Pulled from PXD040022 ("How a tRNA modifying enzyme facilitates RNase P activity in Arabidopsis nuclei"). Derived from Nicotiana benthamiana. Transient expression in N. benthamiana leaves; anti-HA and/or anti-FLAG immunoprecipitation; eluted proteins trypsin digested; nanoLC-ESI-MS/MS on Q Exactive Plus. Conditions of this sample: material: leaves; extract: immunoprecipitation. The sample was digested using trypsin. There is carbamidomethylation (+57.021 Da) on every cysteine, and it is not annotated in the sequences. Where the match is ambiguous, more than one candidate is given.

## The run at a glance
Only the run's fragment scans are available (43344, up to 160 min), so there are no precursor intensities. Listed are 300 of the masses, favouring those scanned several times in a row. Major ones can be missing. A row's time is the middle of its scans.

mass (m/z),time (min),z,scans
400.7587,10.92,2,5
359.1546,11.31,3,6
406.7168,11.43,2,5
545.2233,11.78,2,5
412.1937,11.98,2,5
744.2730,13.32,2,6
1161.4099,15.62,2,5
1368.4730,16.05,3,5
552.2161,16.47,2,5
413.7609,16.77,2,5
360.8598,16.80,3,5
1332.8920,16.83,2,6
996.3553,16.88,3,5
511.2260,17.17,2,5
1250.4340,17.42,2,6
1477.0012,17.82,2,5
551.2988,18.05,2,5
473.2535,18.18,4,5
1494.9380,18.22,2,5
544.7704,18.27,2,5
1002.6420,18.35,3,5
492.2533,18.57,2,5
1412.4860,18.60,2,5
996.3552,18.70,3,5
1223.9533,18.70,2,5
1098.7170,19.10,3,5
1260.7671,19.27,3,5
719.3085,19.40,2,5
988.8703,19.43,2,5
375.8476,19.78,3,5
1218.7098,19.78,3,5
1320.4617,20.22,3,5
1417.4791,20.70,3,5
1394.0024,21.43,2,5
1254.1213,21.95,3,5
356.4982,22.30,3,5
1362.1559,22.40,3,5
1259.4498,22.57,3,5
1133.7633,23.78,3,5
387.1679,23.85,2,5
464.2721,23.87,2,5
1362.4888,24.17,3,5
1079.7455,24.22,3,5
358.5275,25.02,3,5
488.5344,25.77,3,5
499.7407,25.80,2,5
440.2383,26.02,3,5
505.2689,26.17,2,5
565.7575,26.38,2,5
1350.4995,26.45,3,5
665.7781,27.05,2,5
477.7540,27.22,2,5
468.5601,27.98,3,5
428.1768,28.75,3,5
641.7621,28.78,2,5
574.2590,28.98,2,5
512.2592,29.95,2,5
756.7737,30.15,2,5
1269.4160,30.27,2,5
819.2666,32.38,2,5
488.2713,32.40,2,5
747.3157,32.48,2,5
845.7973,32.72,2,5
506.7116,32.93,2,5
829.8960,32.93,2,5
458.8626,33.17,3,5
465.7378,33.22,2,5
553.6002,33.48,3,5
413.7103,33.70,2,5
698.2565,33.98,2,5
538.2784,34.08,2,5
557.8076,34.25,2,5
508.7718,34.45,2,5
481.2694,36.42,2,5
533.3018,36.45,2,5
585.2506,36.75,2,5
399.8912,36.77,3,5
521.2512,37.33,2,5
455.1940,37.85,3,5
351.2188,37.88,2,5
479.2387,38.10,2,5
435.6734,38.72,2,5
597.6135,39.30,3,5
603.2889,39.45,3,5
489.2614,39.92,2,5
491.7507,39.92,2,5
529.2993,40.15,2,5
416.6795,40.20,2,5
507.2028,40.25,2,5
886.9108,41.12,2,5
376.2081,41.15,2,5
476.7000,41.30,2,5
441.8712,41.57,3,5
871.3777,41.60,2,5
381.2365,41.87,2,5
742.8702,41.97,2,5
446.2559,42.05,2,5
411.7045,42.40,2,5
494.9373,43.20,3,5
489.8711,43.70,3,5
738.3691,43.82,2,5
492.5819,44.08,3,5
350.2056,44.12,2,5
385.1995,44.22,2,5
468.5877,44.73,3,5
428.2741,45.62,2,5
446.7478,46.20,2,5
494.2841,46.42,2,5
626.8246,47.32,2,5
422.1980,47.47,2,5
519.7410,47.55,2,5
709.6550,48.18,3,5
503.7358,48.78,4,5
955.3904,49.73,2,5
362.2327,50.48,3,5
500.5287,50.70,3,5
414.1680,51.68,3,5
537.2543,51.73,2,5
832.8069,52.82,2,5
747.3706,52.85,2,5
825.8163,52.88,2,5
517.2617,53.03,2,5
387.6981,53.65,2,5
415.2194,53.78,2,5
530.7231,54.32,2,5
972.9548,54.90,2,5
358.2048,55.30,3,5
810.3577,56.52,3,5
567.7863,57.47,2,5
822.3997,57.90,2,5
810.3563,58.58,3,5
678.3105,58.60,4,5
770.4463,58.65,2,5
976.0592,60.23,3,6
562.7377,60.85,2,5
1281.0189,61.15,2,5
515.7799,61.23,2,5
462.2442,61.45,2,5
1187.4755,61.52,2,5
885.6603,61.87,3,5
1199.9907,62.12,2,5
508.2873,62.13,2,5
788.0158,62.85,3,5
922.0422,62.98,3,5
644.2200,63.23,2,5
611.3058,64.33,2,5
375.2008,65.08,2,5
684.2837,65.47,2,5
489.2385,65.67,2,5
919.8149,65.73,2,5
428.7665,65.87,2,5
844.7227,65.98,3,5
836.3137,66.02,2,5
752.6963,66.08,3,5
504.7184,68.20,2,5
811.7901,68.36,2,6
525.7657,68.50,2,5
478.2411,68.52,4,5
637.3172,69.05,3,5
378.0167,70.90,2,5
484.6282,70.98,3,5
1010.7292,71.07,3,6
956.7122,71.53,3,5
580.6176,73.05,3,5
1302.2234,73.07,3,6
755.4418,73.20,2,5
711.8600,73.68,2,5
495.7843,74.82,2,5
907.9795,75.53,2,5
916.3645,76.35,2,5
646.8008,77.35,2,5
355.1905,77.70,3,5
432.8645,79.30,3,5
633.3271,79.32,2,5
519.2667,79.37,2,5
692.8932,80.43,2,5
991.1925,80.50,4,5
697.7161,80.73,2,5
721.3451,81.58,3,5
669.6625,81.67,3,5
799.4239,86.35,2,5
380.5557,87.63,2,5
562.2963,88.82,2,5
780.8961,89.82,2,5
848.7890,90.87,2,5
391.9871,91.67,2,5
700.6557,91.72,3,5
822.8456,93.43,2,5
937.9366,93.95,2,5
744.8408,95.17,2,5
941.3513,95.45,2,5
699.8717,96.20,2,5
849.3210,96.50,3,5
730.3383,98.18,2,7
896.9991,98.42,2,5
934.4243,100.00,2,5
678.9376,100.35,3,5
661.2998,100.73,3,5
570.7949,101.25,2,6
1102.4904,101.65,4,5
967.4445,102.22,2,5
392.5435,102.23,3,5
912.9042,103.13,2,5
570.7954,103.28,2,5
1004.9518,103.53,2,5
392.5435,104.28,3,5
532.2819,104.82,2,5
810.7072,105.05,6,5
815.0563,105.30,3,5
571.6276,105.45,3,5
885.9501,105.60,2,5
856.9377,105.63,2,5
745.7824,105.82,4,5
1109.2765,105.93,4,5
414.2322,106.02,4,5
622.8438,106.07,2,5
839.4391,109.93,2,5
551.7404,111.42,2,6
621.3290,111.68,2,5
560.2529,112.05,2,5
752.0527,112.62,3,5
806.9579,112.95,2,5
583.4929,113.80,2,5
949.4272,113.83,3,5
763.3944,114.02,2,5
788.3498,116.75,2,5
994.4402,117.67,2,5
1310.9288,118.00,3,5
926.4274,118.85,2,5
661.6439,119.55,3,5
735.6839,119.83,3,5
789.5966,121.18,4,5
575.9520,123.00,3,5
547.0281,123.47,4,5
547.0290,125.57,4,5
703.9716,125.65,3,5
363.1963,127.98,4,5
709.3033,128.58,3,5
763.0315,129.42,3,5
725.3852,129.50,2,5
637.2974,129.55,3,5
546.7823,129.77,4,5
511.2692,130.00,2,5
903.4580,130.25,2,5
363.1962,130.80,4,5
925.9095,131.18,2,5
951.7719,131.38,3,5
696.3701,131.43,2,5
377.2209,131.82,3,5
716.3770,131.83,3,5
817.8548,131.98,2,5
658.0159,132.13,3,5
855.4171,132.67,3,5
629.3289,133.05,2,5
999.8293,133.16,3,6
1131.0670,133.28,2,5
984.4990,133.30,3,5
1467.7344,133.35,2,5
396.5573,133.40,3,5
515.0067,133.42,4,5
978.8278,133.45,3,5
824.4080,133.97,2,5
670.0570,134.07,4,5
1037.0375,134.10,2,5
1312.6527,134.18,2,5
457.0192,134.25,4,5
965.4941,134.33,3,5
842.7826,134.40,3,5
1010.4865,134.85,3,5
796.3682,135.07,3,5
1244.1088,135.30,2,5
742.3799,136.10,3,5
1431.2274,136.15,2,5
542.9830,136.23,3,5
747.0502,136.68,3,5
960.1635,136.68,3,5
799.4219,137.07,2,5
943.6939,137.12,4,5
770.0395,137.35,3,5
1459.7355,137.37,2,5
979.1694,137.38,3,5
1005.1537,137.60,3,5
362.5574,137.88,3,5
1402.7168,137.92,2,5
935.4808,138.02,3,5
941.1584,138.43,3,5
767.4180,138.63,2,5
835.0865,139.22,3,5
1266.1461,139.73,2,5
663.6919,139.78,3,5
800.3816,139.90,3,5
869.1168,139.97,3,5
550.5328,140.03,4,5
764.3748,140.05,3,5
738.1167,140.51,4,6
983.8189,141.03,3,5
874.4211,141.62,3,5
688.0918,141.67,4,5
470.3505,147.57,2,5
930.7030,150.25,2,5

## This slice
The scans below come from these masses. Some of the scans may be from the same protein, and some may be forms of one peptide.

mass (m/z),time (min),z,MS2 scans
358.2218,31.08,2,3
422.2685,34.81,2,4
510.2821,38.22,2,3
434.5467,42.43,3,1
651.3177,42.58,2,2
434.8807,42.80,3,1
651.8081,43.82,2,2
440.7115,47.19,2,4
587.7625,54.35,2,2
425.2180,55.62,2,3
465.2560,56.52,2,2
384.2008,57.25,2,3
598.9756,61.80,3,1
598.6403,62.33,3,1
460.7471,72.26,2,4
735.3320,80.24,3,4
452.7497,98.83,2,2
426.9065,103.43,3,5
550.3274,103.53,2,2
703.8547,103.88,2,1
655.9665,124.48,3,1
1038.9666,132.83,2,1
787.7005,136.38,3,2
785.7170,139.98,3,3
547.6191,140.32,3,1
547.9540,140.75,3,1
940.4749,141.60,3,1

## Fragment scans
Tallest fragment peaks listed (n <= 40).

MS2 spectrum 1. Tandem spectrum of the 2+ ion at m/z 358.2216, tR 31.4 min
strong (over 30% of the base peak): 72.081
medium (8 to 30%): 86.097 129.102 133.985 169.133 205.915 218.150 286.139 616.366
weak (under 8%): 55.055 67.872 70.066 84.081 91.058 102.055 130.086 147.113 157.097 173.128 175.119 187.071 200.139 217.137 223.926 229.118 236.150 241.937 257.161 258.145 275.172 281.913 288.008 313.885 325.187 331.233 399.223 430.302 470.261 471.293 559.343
Fragment annotation: 72.081 V immonium | 84.081 K-NH3 immonium | 86.097 L/I immonium | 102.055 E immonium | 129.102 a_2 | 130.086 y_1-NH3 | 147.113 y_1 | 157.097 b_2 | 187.071 internal GE | 200.139 y_2-H2O | 218.150 y_2 | 229.118 internal EV | 258.145 a_3 | 286.139 b_3 | 331.233 y_3 | 399.223 internal GEVI | 430.302 y_4 | 559.343 y_5 | 616.366 y_6
Interpretation: VGEVIAK, very strong, 99%
Source protein: Large ribosomal subunit protein uL18c (LOC104248729, A0A1U7YGV0, Nicotiana sylvestris)

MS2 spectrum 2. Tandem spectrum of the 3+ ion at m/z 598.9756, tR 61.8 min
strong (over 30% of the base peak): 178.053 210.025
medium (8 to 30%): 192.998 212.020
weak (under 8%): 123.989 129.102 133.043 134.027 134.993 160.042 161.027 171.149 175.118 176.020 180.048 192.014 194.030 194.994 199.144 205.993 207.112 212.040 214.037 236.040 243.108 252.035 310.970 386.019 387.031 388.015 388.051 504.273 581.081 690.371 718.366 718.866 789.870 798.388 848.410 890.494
Fragment annotation: 133.043 C(cam) immonium | 171.149 a_2 | 175.118 y_1 | 199.144 b_2 | 504.273 y_4 | 690.371 y_6 | 718.366 y_13++ | 718.866 y_13++ M+1 | 789.870 y_14-NH3++ | 798.388 y_14++ | 890.494 y_8
Interpretation: VVCSTNDKTVSVEVTR picked at isotope +1, strong, 85%; else anything else, very weak, 15%
Source protein: Small ribosomal subunit protein uS17c (LOC104227633, A0A1U7WLQ4, Nicotiana sylvestris)

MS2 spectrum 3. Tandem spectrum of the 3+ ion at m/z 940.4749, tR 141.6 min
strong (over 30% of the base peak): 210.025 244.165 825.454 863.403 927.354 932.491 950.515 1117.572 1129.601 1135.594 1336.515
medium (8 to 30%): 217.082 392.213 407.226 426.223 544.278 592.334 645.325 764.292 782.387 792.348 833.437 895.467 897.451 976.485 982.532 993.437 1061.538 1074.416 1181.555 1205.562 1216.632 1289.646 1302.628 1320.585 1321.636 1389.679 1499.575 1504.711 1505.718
Fragment annotation: no assignments
Interpretation: unassigned

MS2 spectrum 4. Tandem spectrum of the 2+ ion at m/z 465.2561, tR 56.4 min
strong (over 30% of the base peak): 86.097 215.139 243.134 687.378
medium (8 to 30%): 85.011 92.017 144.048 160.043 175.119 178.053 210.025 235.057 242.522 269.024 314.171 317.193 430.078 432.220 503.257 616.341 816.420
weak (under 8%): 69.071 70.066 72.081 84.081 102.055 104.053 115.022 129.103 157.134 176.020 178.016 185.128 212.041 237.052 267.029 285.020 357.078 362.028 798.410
Fragment annotation: 86.097 L/I immonium | 102.055 E immonium | 157.134 internal AL-CO | 175.119 y_1 | 185.128 internal AL | 215.139 a_2 | 243.134 b_2 | 314.171 b_3 | 317.193 y_3 | 432.220 y_4 | 503.257 y_5 | 616.341 y_6 | 687.378 y_7 | 798.410 y_8-H2O | 816.420 y_8
Interpretation: IEALADAAR, very strong, 99%
Source protein: Large ribosomal subunit protein uL18c (LOC104248729, A0A1U7YGV0, Nicotiana sylvestris)

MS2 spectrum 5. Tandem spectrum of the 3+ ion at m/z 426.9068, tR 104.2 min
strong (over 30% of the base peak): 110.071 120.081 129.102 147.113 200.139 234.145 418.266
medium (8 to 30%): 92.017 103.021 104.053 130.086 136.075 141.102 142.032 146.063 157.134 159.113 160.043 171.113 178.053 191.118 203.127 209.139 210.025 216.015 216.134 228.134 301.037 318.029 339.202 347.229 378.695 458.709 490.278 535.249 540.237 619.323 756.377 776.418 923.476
Fragment annotation: no assignments
Interpretation: not identified

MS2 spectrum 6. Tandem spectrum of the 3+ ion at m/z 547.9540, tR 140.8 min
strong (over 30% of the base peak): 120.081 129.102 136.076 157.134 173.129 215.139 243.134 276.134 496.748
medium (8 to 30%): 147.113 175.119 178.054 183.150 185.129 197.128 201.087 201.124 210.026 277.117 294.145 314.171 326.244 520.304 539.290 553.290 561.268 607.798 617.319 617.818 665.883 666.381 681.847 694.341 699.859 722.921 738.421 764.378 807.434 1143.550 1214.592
Fragment annotation: 120.081 F immonium | 215.139 a_2 | 243.134 b_2 | 276.134 y_2-H2O | 277.117 y_2-NH3 | 294.145 y_2 | 314.171 b_3 | 607.798 y_11++ | 617.818 b_12++ | 699.859 y_13++ | 764.378 y_14++ | 1143.550 y_10 | 1214.592 y_11
Interpretation: IEALADAAREHGLQF picked at isotope +1, very strong, 99%
Source protein: Large ribosomal subunit protein uL18c (LOC104248729, A0A1U7YGV0, Nicotiana sylvestris)

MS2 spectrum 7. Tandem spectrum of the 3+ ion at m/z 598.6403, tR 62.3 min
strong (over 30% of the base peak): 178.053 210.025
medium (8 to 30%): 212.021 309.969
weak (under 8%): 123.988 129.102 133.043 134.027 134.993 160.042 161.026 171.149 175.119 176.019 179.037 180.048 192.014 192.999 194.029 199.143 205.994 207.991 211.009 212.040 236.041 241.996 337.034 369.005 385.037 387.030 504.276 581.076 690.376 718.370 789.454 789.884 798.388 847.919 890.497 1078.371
Fragment annotation: 133.043 C(cam) immonium | 171.149 a_2 | 175.119 y_1 | 199.143 b_2 | 504.276 y_4 | 690.376 y_6 | 718.370 y_13++ | 798.388 y_14++ | 847.919 y_15++ | 890.497 y_8
Interpretation: VVCSTNDKTVSVEVTR, strong, 90%
Source protein: Small ribosomal subunit protein uS17c (LOC104227633, A0A1U7WLQ4, Nicotiana sylvestris)

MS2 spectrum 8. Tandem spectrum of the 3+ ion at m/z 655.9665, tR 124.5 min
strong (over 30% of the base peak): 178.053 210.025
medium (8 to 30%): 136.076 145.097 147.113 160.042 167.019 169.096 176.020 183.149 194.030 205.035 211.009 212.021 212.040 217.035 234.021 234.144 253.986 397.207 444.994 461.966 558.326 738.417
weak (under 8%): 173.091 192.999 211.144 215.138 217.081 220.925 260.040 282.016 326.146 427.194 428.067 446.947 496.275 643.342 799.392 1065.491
Fragment annotation: 136.076 Y immonium | 147.113 y_1 | 234.144 y_2 | 326.146 b_3-H2O | 397.207 y_3 | 496.275 y_4 | 643.342 y_5 | 1065.491 y_9
Interpretation: NTQPIMN[+0.9840]TN[+0.9840]GSYFVYSK, weak, 45%; else N[+0.9840]TQPIMNTN[+0.9840]GSYFVYSK, weak, 40%; else anything else, very weak, 15%
The site of the modification is ambiguous.

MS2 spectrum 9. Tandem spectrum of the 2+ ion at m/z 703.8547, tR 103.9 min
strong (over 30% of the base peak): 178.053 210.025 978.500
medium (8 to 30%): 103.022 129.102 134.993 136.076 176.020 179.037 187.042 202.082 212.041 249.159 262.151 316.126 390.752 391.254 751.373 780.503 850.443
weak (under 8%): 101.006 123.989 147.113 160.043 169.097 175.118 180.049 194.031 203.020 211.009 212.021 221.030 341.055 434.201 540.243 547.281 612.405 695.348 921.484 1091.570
Fragment annotation: 175.118 y_1 | 202.082 b_2 | 262.151 y_2 | 316.126 b_3 | 434.201 y_4 | 540.243 b_6-NH3 | 547.281 y_5 | 695.348 prec-NH3++ | 751.373 y_7 | 850.443 y_8 | 921.484 y_9 | 978.500 y_10 | 1091.570 y_11
Interpretation: SNNLGAVGFLGDSR, very strong, 99%
Source protein: DNA-binding protein SMUBP-2 (LOC104222404, A0A1U7WBA4, Nicotiana sylvestris)

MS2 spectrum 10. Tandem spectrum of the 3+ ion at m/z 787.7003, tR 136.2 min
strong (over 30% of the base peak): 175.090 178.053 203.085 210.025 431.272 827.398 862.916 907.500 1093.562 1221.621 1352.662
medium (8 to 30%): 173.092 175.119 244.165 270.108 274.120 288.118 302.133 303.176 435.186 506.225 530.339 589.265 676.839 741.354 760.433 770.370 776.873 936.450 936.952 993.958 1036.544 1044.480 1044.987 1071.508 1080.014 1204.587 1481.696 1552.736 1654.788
Fragment annotation: 173.092 internal AT | 175.090 a_2 | 175.119 y_1 | 203.085 b_2 | 270.108 internal ATD-H2O | 274.120 b_3 | 288.118 internal ATD | 302.133 internal TAE | 303.176 y_2 | 431.272 y_3 | 435.186 internal ATDF | 530.339 y_4 | 676.839 y_11++ | 741.354 y_12++ | 760.433 y_6 | 776.873 y_13++ | 827.398 y_14++ | 862.916 y_15++ | 907.500 y_7 | 936.450 y_16++ | 936.952 y_16++ M+1 | 993.958 y_17++ | 1036.544 y_8 | 1044.480 y_18++ | 1044.987 y_18++ M+1 | 1080.014 y_19++ | 1093.562 y_9 | 1204.587 y_10-NH3 | 1221.621 y_10 | 1352.662 y_11 | 1481.696 y_12 | 1552.736 y_13
Interpretation: AMATDFATAEMQGEFTEVKQR, very strong, 99%
Source protein: DNA-binding protein SMUBP-2 (LOC104222404, A0A1U7WBA4, Nicotiana sylvestris)

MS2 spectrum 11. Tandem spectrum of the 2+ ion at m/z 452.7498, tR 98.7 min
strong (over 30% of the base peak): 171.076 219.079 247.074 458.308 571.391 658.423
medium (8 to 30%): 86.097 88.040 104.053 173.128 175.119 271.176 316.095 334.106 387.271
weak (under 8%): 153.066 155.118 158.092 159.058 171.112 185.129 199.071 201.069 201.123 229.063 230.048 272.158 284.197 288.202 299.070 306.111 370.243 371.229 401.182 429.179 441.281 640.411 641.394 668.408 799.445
Fragment annotation: 86.097 L/I immonium | 88.040 a_1 | 104.053 M immonium | 158.092 y_1-NH3 | 171.112 internal AV | 173.128 internal SI-CO | 175.119 y_1 | 185.129 internal IA | 201.123 internal SI | 219.079 a_2 | 229.063 b_2-H2O | 247.074 b_2 | 271.176 y_2-NH3 | 272.158 internal SIA | 284.197 internal IAV | 288.202 y_2 | 306.111 a_3 | 316.095 b_3-H2O | 334.106 b_3 | 370.243 y_3-NH3 | 371.229 internal SIAV | 387.271 y_3 | 429.179 b_4-H2O | 441.281 y_4-NH3 | 458.308 y_4 | 571.391 y_5 | 640.411 y_6-H2O | 641.394 y_6-NH3 | 658.423 y_6
Interpretation: DMSIAVLR, very strong, 99%

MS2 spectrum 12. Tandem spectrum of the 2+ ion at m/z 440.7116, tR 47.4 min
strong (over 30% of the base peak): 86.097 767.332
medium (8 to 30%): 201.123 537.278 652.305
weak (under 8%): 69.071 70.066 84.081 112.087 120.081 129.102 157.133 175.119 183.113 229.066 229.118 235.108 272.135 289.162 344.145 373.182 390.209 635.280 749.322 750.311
Fragment annotation: 86.097 L/I immonium | 112.087 R-NH3 immonium | 120.081 F immonium | 175.119 y_1 | 201.123 a_2 | 229.118 b_2 | 272.135 y_2-NH3 | 289.162 y_2 | 344.145 b_3 | 373.182 y_3-NH3 | 390.209 y_3 | 537.278 y_4 | 635.280 y_5-NH3 | 652.305 y_5 | 749.322 y_6-H2O | 750.311 y_6-NH3 | 767.332 y_6
Interpretation: IDDFTNR, very strong, 99%
Source protein: DNA-binding protein SMUBP-2 (LOC104222404, A0A1U7WBA4, Nicotiana sylvestris)

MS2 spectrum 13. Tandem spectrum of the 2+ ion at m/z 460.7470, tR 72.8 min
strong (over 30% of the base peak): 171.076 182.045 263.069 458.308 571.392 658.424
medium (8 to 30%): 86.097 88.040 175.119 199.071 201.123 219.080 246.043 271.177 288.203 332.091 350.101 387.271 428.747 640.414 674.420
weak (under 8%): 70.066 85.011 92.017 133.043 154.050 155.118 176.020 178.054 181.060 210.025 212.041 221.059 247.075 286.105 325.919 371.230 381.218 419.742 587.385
Compared with scan 11, the neutral mass is about 15.99 Da heavier. The peaks in common include that scan's y_1, y_2, y_3, y_4, y_5 and y_6. Shifted by that mass: scan 11's b_2 to 263.069, b_3 to 350.101.
Fragment annotation: 86.097 L/I immonium | 88.040 a_1 | 175.119 y_1 | 199.071 b_2-CH4SO | 201.123 internal SI | 263.069 b_2 | 271.177 y_2-NH3 | 286.105 b_3-CH4SO | 288.203 y_2 | 332.091 b_3-H2O | 350.101 b_3 | 371.230 internal SIAV | 387.271 y_3 | 428.747 prec-CH4SO++ | 458.308 y_4 | 571.392 y_5 | 640.414 y_6-H2O | 658.424 y_6
Interpretation: DM[+15.9949]SIAVLR, very strong, 99%

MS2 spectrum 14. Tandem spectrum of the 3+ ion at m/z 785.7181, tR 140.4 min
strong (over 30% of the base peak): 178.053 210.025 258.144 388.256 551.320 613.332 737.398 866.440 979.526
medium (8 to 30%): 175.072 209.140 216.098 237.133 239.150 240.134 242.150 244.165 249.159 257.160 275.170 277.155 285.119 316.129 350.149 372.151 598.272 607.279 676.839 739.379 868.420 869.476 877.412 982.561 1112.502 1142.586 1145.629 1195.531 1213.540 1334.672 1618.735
Fragment annotation: no assignments
Interpretation: unassigned

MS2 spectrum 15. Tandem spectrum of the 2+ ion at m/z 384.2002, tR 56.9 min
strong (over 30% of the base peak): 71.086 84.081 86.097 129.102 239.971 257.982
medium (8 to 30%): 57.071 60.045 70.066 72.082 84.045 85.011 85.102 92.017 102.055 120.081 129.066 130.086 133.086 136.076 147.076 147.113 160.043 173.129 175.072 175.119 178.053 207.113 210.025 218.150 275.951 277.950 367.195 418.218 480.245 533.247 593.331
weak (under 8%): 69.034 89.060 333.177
Fragment annotation: 60.045 a_1 | 84.081 K-NH3 immonium | 86.097 L/I immonium | 120.081 F immonium | 129.102 y_1-H2O | 130.086 y_1-NH3 | 147.076 a_2 | 147.113 y_1 | 175.072 b_2 | 218.150 y_2 | 333.177 y_3 | 480.245 y_4 | 593.331 y_5
Interpretation: SSIFDAK, strong, 90%

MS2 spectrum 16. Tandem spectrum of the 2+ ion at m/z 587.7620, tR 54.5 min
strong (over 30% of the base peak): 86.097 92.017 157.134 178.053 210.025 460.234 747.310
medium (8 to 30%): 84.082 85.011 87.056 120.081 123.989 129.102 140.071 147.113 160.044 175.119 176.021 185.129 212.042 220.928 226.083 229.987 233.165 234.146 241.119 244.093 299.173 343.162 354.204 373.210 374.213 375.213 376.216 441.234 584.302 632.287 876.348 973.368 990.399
Fragment annotation: 86.097 L/I immonium | 87.056 N immonium | 157.134 a_2 | 175.119 y_1 | 185.129 b_2 | 299.173 b_3 | 460.234 y_4 | 632.287 y_6 | 747.310 y_7 | 876.348 y_8 | 973.368 y_9-NH3 | 990.399 y_9
Interpretation: ALNEN[+0.9840]GDPMGR, very strong, 99%
Source protein: DNA-binding protein SMUBP-2 (LOC104222404, A0A1U7WBA4, Nicotiana sylvestris)

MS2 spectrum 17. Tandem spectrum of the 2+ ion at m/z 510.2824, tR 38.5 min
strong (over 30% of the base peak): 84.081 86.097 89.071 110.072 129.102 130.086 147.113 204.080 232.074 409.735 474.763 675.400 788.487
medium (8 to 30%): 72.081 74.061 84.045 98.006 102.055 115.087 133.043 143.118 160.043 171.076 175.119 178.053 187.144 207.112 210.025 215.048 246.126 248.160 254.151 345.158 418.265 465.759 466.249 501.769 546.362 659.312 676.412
Fragment annotation: 74.061 T immonium | 84.045 E-H2O immonium | 84.081 K-NH3 immonium | 86.097 L/I immonium | 102.055 E immonium | 129.102 y_1-H2O | 130.086 y_1-NH3 | 133.043 C(cam) immonium | 147.113 y_1 | 204.080 a_2 | 232.074 b_2 | 248.160 y_2 | 345.158 b_3 | 418.265 y_4 | 465.759 y_8-H2O++ | 466.249 y_8-NH3++ | 474.763 y_8++ | 501.769 prec-NH3++ | 546.362 y_5 | 659.312 b_6 | 675.400 y_6 | 788.487 y_7
Interpretation: ACLEKGITK, very strong, 99%
Source protein: Large ribosomal subunit protein uL18c (LOC104248729, A0A1U7YGV0, Nicotiana sylvestris)

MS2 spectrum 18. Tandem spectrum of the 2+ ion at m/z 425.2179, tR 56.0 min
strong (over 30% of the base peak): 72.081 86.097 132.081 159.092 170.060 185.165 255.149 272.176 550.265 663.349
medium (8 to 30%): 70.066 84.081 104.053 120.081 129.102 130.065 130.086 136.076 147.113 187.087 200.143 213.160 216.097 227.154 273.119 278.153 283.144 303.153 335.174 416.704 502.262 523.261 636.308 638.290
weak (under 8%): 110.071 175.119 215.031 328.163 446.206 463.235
Fragment annotation: 84.081 K-NH3 immonium | 86.097 L/I immonium | 104.053 M immonium | 129.102 y_1-H2O | 130.086 y_1-NH3 | 147.113 y_1 | 159.092 W immonium | 216.097 internal SQ | 272.176 a_2 | 273.119 internal SQG | 278.153 y_2 | 335.174 y_3 | 416.704 prec-NH3++ | 446.206 y_4-NH3 | 463.235 y_4 | 550.265 y_5 | 663.349 y_6
Interpretation: WISQGMK, very strong, 99%
Source protein: DNA-binding protein SMUBP-2 (LOC104222404, A0A1U7WBA4, Nicotiana sylvestris)

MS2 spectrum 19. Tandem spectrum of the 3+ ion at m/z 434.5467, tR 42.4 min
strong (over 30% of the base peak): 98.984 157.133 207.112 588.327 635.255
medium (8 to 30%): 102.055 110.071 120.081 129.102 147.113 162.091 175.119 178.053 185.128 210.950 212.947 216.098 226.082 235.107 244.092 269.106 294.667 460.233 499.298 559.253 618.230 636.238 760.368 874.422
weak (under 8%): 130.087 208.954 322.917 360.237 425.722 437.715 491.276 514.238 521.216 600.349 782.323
Fragment annotation: 102.055 E immonium | 129.102 y_1-H2O | 130.087 y_1-NH3 | 147.113 y_1 | 157.133 a_2 | 185.128 b_2 | 294.667 y_5++ | 360.237 y_3 | 437.715 y_8++ | 491.276 y_4 | 559.253 y_10++ | 588.327 y_5 | 760.368 y_7 | 874.422 y_8
Interpretation: ALNENGDPMGRK, very strong, 99%
Source protein: DNA-binding protein SMUBP-2 (LOC104222404, A0A1U7WBA4, Nicotiana sylvestris)

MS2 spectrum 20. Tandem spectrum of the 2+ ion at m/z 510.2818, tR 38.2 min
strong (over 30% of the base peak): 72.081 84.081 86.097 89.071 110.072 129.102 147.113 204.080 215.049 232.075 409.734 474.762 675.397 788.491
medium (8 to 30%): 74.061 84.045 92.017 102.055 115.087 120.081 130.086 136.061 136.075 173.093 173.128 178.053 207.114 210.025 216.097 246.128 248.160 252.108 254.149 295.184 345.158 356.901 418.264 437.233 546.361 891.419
The same precursor as scan 17 and at about the same time. Recurring here: scan 17's b_3, y_1, y_2, y_4, y_5, y_6, y_7 and y_8++.
Fragment annotation: 74.061 T immonium | 84.045 E-H2O immonium | 84.081 K-NH3 immonium | 86.097 L/I immonium | 102.055 E immonium | 129.102 y_1-H2O | 130.086 y_1-NH3 | 147.113 y_1 | 204.080 a_2 | 232.075 b_2 | 248.160 y_2 | 345.158 b_3 | 418.264 y_4 | 437.233 b_8++ | 474.762 y_8++ | 546.361 y_5 | 675.397 y_6 | 788.491 y_7
Interpretation: ACLEKGITK, very strong, 99%
Source protein: Large ribosomal subunit protein uL18c (LOC104248729, A0A1U7YGV0, Nicotiana sylvestris)

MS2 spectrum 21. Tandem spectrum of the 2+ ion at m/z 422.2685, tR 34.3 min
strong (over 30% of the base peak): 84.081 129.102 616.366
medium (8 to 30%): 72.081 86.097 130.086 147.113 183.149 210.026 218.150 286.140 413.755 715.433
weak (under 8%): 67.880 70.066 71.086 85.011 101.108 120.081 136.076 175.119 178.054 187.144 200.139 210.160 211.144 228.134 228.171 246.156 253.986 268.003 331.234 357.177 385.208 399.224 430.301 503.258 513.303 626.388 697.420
Relative to scan 1, the neutral mass is about 128.09 Da heavier. Shared peaks include scan 1's y_1, y_2, y_3, y_4 and y_6.
Fragment annotation: 72.081 V immonium | 84.081 K-NH3 immonium | 86.097 L/I immonium | 101.108 a_1 | 129.102 y_1-H2O | 130.086 y_1-NH3 | 147.113 y_1 | 200.139 y_2-H2O | 210.160 b_2-H2O | 211.144 b_2-NH3 | 218.150 y_2 | 228.171 b_2 | 286.140 internal VGE | 331.234 y_3 | 385.208 internal VGEV | 399.224 internal GEVI | 413.755 prec-NH3++ | 430.301 y_4 | 513.303 b_5 | 616.366 y_6 | 626.388 b_6 | 697.420 b_7 | 715.433 y_7
Interpretation: KVGEVIAK, very strong, 99%
Source protein: Large ribosomal subunit protein uL18c (LOC104248729, A0A1U7YGV0, Nicotiana sylvestris)

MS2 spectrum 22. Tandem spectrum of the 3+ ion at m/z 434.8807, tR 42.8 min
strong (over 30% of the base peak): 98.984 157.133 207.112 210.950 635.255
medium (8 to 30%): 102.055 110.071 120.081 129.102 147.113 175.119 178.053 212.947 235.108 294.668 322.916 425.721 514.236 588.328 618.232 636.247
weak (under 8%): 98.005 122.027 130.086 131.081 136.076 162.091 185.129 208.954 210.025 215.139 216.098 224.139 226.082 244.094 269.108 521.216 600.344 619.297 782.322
Fragment annotation: 102.055 E immonium | 129.102 y_1-H2O | 130.086 y_1-NH3 | 147.113 y_1 | 157.133 a_2 | 185.129 b_2 | 294.668 y_5++ | 588.328 y_5
Interpretation: ALNENGDPMGRK picked at isotope +1, weak, 60%; else anything else, weak, 40%
Source protein: DNA-binding protein SMUBP-2 (LOC104222404, A0A1U7WBA4, Nicotiana sylvestris), if the peptide is right

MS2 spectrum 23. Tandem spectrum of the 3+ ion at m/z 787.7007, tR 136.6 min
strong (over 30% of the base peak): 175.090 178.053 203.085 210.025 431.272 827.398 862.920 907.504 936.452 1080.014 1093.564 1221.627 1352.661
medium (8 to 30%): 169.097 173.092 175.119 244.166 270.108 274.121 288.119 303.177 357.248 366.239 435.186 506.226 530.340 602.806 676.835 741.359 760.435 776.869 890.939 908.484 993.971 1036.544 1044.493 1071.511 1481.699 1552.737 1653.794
The same precursor as scan 10 and at about the same time. Shared peaks include that scan's y_13, y_13++, y_14++, y_15++, y_16++, y_17++, y_18++ and y_19++.
Fragment annotation: 173.092 internal AT | 175.090 a_2 | 175.119 y_1 | 203.085 b_2 | 270.108 internal ATD-H2O | 274.121 b_3 | 288.119 internal ATD | 303.177 y_2 | 431.272 y_3 | 435.186 internal ATDF | 530.340 y_4 | 602.806 y_10-NH3++ | 676.835 y_11++ | 741.359 y_12++ | 760.435 y_6 | 776.869 y_13++ | 827.398 y_14++ | 862.920 y_15++ | 907.504 y_7 | 936.452 y_16++ | 993.971 y_17++ | 1036.544 y_8 | 1044.493 y_18++ | 1071.511 y_19-NH3++ | 1080.014 y_19++ | 1093.564 y_9 | 1221.627 y_10 | 1352.661 y_11 | 1481.699 y_12 | 1552.737 y_13 | 1653.794 y_14
Interpretation: AMATDFATAEMQGEFTEVKQR, very strong, 99%
Source protein: DNA-binding protein SMUBP-2 (LOC104222404, A0A1U7WBA4, Nicotiana sylvestris)

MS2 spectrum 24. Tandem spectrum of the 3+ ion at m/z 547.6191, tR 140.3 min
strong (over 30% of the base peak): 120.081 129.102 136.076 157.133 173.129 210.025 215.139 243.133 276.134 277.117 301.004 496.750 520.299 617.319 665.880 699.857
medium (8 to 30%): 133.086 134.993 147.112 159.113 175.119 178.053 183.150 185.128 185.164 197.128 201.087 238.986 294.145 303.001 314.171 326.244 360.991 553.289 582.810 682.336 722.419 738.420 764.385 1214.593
Against scan 4, this peptide measures about 711.34 Da heavier. Recurring here: scan 4's b_2 and b_3. Shifted by that mass: scan 4's y_5 to 1214.593 (y_11 here).
Fragment annotation: 120.081 F immonium | 215.139 a_2 | 243.133 b_2 | 276.134 y_2-H2O | 277.117 y_2-NH3 | 294.145 y_2 | 314.171 b_3 | 699.857 y_13++ | 764.385 y_14++ | 1214.593 y_11
Interpretation: IEALADAAREHGLQF, strong, 85%; else anything else, very weak, 15%
Source protein: Large ribosomal subunit protein uL18c (LOC104248729, A0A1U7YGV0, Nicotiana sylvestris)

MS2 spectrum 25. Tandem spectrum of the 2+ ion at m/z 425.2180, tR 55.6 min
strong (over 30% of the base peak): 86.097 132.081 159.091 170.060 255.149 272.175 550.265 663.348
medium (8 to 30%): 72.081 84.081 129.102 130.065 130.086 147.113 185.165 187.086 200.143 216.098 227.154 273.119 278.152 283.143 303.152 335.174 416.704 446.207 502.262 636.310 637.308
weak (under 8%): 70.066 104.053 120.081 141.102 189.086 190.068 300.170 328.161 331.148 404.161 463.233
The same precursor as scan 18 and at about the same time. Shared peaks include that scan's y_1, y_2, y_3, y_4, y_5 and y_6.
Fragment annotation: 84.081 K-NH3 immonium | 86.097 L/I immonium | 104.053 M immonium | 129.102 y_1-H2O | 130.086 y_1-NH3 | 147.113 y_1 | 159.091 W immonium | 216.098 internal SQ | 272.175 a_2 | 273.119 internal SQG | 278.152 y_2 | 300.170 b_2 | 335.174 y_3 | 404.161 internal SQGM | 416.704 prec-NH3++ | 446.207 y_4-NH3 | 463.233 y_4 | 550.265 y_5 | 663.348 y_6
Interpretation: WISQGMK, very strong, 99%
Source protein: DNA-binding protein SMUBP-2 (LOC104222404, A0A1U7WBA4, Nicotiana sylvestris)

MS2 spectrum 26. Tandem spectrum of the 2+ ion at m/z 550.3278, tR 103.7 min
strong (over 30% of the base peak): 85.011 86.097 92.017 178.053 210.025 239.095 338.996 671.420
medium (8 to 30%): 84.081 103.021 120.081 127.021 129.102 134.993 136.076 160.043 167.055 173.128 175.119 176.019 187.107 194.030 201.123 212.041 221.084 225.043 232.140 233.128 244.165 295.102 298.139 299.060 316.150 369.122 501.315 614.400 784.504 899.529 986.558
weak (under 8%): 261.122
Fragment annotation: 86.097 L/I immonium | 173.128 a_2 | 175.119 y_1 | 201.123 b_2 | 298.139 b_3-H2O | 316.150 b_3 | 501.315 y_4 | 614.400 y_5 | 671.420 y_6 | 784.504 y_7 | 899.529 y_8 | 986.558 y_9
Interpretation: LSDIGLNIVR, very strong, 99%
Source protein: DNA-binding protein SMUBP-2 (LOC104222404, A0A1U7WBA4, Nicotiana sylvestris)

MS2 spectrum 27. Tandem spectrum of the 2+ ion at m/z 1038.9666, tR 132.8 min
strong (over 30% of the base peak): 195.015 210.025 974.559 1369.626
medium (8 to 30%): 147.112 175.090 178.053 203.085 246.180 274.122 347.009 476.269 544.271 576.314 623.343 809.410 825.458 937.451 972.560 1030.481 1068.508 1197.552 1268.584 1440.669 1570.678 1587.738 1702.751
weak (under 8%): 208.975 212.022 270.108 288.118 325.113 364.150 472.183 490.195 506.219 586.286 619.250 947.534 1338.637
Against scan 10, the neutral mass is about 284.16 Da lighter. Shared peaks include that scan's b_2 and b_3. Moved by the same mass: that scan's y_3 to 147.112 (y_1 here), y_4 to 246.180 (y_2 here), y_6 to 476.269 (y_4 here), y_7 to 623.343 (y_5 here), y_9 to 809.410 (y_7 here).
Fragment annotation: 147.112 y_1 | 175.090 a_2 | 203.085 b_2 | 246.180 y_2 | 270.108 internal ATD-H2O | 274.122 b_3 | 288.118 internal ATD | 364.150 internal TDF | 472.183 b_5-H2O | 476.269 y_4 | 490.195 b_5 | 619.250 b_6-H2O | 623.343 y_5 | 809.410 y_7 | 937.451 y_8 | 1068.508 y_9 | 1197.552 y_10 | 1268.584 y_11 | 1369.626 y_12 | 1440.669 y_13 | 1570.678 y_14-NH3 | 1587.738 y_14 | 1702.751 y_15
Interpretation: AMATDFATAEMQGEFTEVK, very strong, 99%
Source protein: DNA-binding protein SMUBP-2 (LOC104222404, A0A1U7WBA4, Nicotiana sylvestris)

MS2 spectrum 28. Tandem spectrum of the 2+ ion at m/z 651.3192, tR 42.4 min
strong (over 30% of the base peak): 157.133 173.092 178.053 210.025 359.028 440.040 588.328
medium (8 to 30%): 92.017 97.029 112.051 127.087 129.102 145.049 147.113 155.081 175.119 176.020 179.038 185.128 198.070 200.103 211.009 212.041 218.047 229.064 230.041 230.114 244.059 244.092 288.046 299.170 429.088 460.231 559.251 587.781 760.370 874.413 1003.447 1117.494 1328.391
The same neutral mass as scan 19, at another charge and at about the same time. The peaks in common include that scan's b_2, y_1, y_5, y_7, y_8 and y_10++.
Fragment annotation: 129.102 y_1-H2O | 147.113 y_1 | 157.133 a_2 | 185.128 b_2 | 299.170 b_3 | 559.251 y_10++ | 588.328 y_5 | 760.370 y_7 | 874.413 y_8 | 1003.447 y_9 | 1117.494 y_10
Interpretation: ALNENGDPMGRK, very strong, 99%
Source protein: DNA-binding protein SMUBP-2 (LOC104222404, A0A1U7WBA4, Nicotiana sylvestris)

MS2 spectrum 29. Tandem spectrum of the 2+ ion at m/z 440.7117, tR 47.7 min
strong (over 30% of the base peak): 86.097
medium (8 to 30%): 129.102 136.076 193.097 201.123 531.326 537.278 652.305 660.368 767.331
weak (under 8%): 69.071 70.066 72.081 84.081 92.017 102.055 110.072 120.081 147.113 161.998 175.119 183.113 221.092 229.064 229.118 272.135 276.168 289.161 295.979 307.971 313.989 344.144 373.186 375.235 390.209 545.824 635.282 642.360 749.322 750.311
The same precursor as scan 12 and at about the same time. Shared peaks include scan 12's b_2, b_3, y_1, y_2, y_3, y_4, y_5 and y_6.
Fragment annotation: 86.097 L/I immonium | 120.081 F immonium | 175.119 y_1 | 201.123 a_2 | 229.118 b_2 | 272.135 y_2-NH3 | 289.161 y_2 | 344.144 b_3 | 373.186 y_3-NH3 | 390.209 y_3 | 537.278 y_4 | 635.282 y_5-NH3 | 652.305 y_5 | 749.322 y_6-H2O | 750.311 y_6-NH3 | 767.331 y_6
Interpretation: IDDFTNR, very strong, 99%
Source protein: DNA-binding protein SMUBP-2 (LOC104222404, A0A1U7WBA4, Nicotiana sylvestris)

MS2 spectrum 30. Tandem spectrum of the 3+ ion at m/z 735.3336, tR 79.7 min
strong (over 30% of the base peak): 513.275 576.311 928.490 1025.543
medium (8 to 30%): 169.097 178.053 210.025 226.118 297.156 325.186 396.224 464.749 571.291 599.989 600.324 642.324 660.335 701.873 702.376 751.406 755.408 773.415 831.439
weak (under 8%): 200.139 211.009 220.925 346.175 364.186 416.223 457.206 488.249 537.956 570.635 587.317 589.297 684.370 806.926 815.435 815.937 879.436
Fragment annotation: no assignments
Interpretation: unassigned

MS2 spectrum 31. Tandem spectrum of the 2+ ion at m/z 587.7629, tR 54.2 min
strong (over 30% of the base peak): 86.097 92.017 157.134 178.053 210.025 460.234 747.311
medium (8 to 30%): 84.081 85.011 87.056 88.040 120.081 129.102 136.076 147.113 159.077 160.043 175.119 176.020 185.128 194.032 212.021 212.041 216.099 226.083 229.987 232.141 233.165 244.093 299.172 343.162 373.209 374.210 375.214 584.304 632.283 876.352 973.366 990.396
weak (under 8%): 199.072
The same precursor as scan 16 and at about the same time. The peaks in common include scan 16's b_2, b_3, y_1, y_4, y_6, y_7, y_8 and y_9.
Fragment annotation: 86.097 L/I immonium | 87.056 N immonium | 88.040 D immonium | 157.134 a_2 | 175.119 y_1 | 185.128 b_2 | 216.099 internal NE-CO | 226.083 internal NE-H2O | 232.141 y_2 | 244.093 internal NE | 299.172 b_3 | 460.234 y_4 | 632.283 y_6 | 747.311 y_7 | 876.352 y_8 | 973.366 y_9-NH3 | 990.396 y_9
Interpretation: ALNEN[+0.9840]GDPMGR, very strong, 99%
Source protein: DNA-binding protein SMUBP-2 (LOC104222404, A0A1U7WBA4, Nicotiana sylvestris)

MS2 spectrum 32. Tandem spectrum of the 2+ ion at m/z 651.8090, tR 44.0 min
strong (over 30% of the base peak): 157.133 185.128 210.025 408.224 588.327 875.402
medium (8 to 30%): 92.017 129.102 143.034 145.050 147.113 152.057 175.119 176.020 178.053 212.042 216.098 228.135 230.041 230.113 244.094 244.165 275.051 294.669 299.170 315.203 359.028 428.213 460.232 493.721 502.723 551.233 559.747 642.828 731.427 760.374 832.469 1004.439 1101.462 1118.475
Relative to scan 28, this peptide measures about 0.98 Da heavier. The peaks in common include that scan's b_2, b_3, y_1, y_5 and y_7. Shifted by that mass, divided by the ion's charge: that scan's y_8 to 875.402, y_9 to 1004.439, y_10++ to 559.747.
Fragment annotation: 129.102 y_1-H2O | 147.113 y_1 | 157.133 a_2 | 185.128 b_2 | 216.098 internal NE-CO | 228.135 internal LN | 244.094 internal NE | 299.170 b_3 | 428.213 b_4 | 493.721 y_9-H2O++ | 502.723 y_9++ | 551.233 y_10-NH3++ | 559.747 y_10++ | 588.327 y_5 | 760.374 y_7 | 875.402 y_8 | 1004.439 y_9 | 1101.462 y_10-NH3
Interpretation: ALNEN[+0.9840]GDPMGRK, very strong, 99%
Source protein: DNA-binding protein SMUBP-2 (LOC104222404, A0A1U7WBA4, Nicotiana sylvestris)

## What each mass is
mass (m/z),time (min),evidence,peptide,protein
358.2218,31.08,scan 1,VGEVIAK,Large ribosomal subunit protein uL18c (A0A1U7YGV0)
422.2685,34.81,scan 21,KVGEVIAK,Large ribosomal subunit protein uL18c (A0A1U7YGV0)
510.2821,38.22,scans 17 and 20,ACLEKGITK,Large ribosomal subunit protein uL18c (A0A1U7YGV0)
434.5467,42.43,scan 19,ALNENGDPMGRK,DNA-binding protein SMUBP-2 (A0A1U7WBA4)
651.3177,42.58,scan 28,ALNENGDPMGRK,DNA-binding protein SMUBP-2 (A0A1U7WBA4)
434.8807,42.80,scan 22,ALNENGDPMGRK picked at isotope +1 (uncertain),"DNA-binding protein SMUBP-2 (A0A1U7WBA4), if the peptide is right"
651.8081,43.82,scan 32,ALNEN[+0.9840]GDPMGRK,DNA-binding protein SMUBP-2 (A0A1U7WBA4)
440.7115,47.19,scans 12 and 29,IDDFTNR,DNA-binding protein SMUBP-2 (A0A1U7WBA4)
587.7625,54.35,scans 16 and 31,ALNEN[+0.9840]GDPMGR,DNA-binding protein SMUBP-2 (A0A1U7WBA4)
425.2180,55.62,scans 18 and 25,WISQGMK,DNA-binding protein SMUBP-2 (A0A1U7WBA4)
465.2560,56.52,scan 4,IEALADAAR,Large ribosomal subunit protein uL18c (A0A1U7YGV0)
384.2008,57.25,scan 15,SSIFDAK,-
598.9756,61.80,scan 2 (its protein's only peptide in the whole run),VVCSTNDKTVSVEVTR picked at isotope +1,Small ribosomal subunit protein uS17c (A0A1U7WLQ4) (rests on one peptide)
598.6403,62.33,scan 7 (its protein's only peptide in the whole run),VVCSTNDKTVSVEVTR,Small ribosomal subunit protein uS17c (A0A1U7WLQ4) (rests on one peptide)
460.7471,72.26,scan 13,DM[+15.9949]SIAVLR,-
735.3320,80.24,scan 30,no label,-
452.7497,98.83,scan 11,DMSIAVLR,-
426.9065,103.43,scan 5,no label,-
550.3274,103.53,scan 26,LSDIGLNIVR,DNA-binding protein SMUBP-2 (A0A1U7WBA4)
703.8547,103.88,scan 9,SNNLGAVGFLGDSR,DNA-binding protein SMUBP-2 (A0A1U7WBA4)
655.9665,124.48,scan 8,NTQPIMN[+0.9840]TN[+0.9840]GSYFVYSK (site uncertain),-
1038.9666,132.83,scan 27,AMATDFATAEMQGEFTEVK,DNA-binding protein SMUBP-2 (A0A1U7WBA4)
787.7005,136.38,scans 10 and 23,AMATDFATAEMQGEFTEVKQR,DNA-binding protein SMUBP-2 (A0A1U7WBA4)
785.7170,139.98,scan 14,no label,-
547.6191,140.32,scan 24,IEALADAAREHGLQF,Large ribosomal subunit protein uL18c (A0A1U7YGV0)
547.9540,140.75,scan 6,IEALADAAREHGLQF picked at isotope +1,Large ribosomal subunit protein uL18c (A0A1U7YGV0)
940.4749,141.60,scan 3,no label,-

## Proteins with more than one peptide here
- Scans 1, 4, 6, 17, 20, 21 and 24: 5 peptides of Large ribosomal subunit protein uL18c (LOC104248729, A0A1U7YGV0, Nicotiana sylvestris). These scans cover residues 163-179 and 193-207 of its 207 residues.
- Scans 9, 10, 12, 16, 18, 19, 23, 25, 26, 27, 28, 29, 31 and 32: 8 peptides of DNA-binding protein SMUBP-2 (LOC104222404, A0A1U7WBA4, Nicotiana sylvestris). These scans cover residues 125-136, 145-172, 283-289, 570-579 and 903-916 of its 980 residues. Scan 22 may belong here too.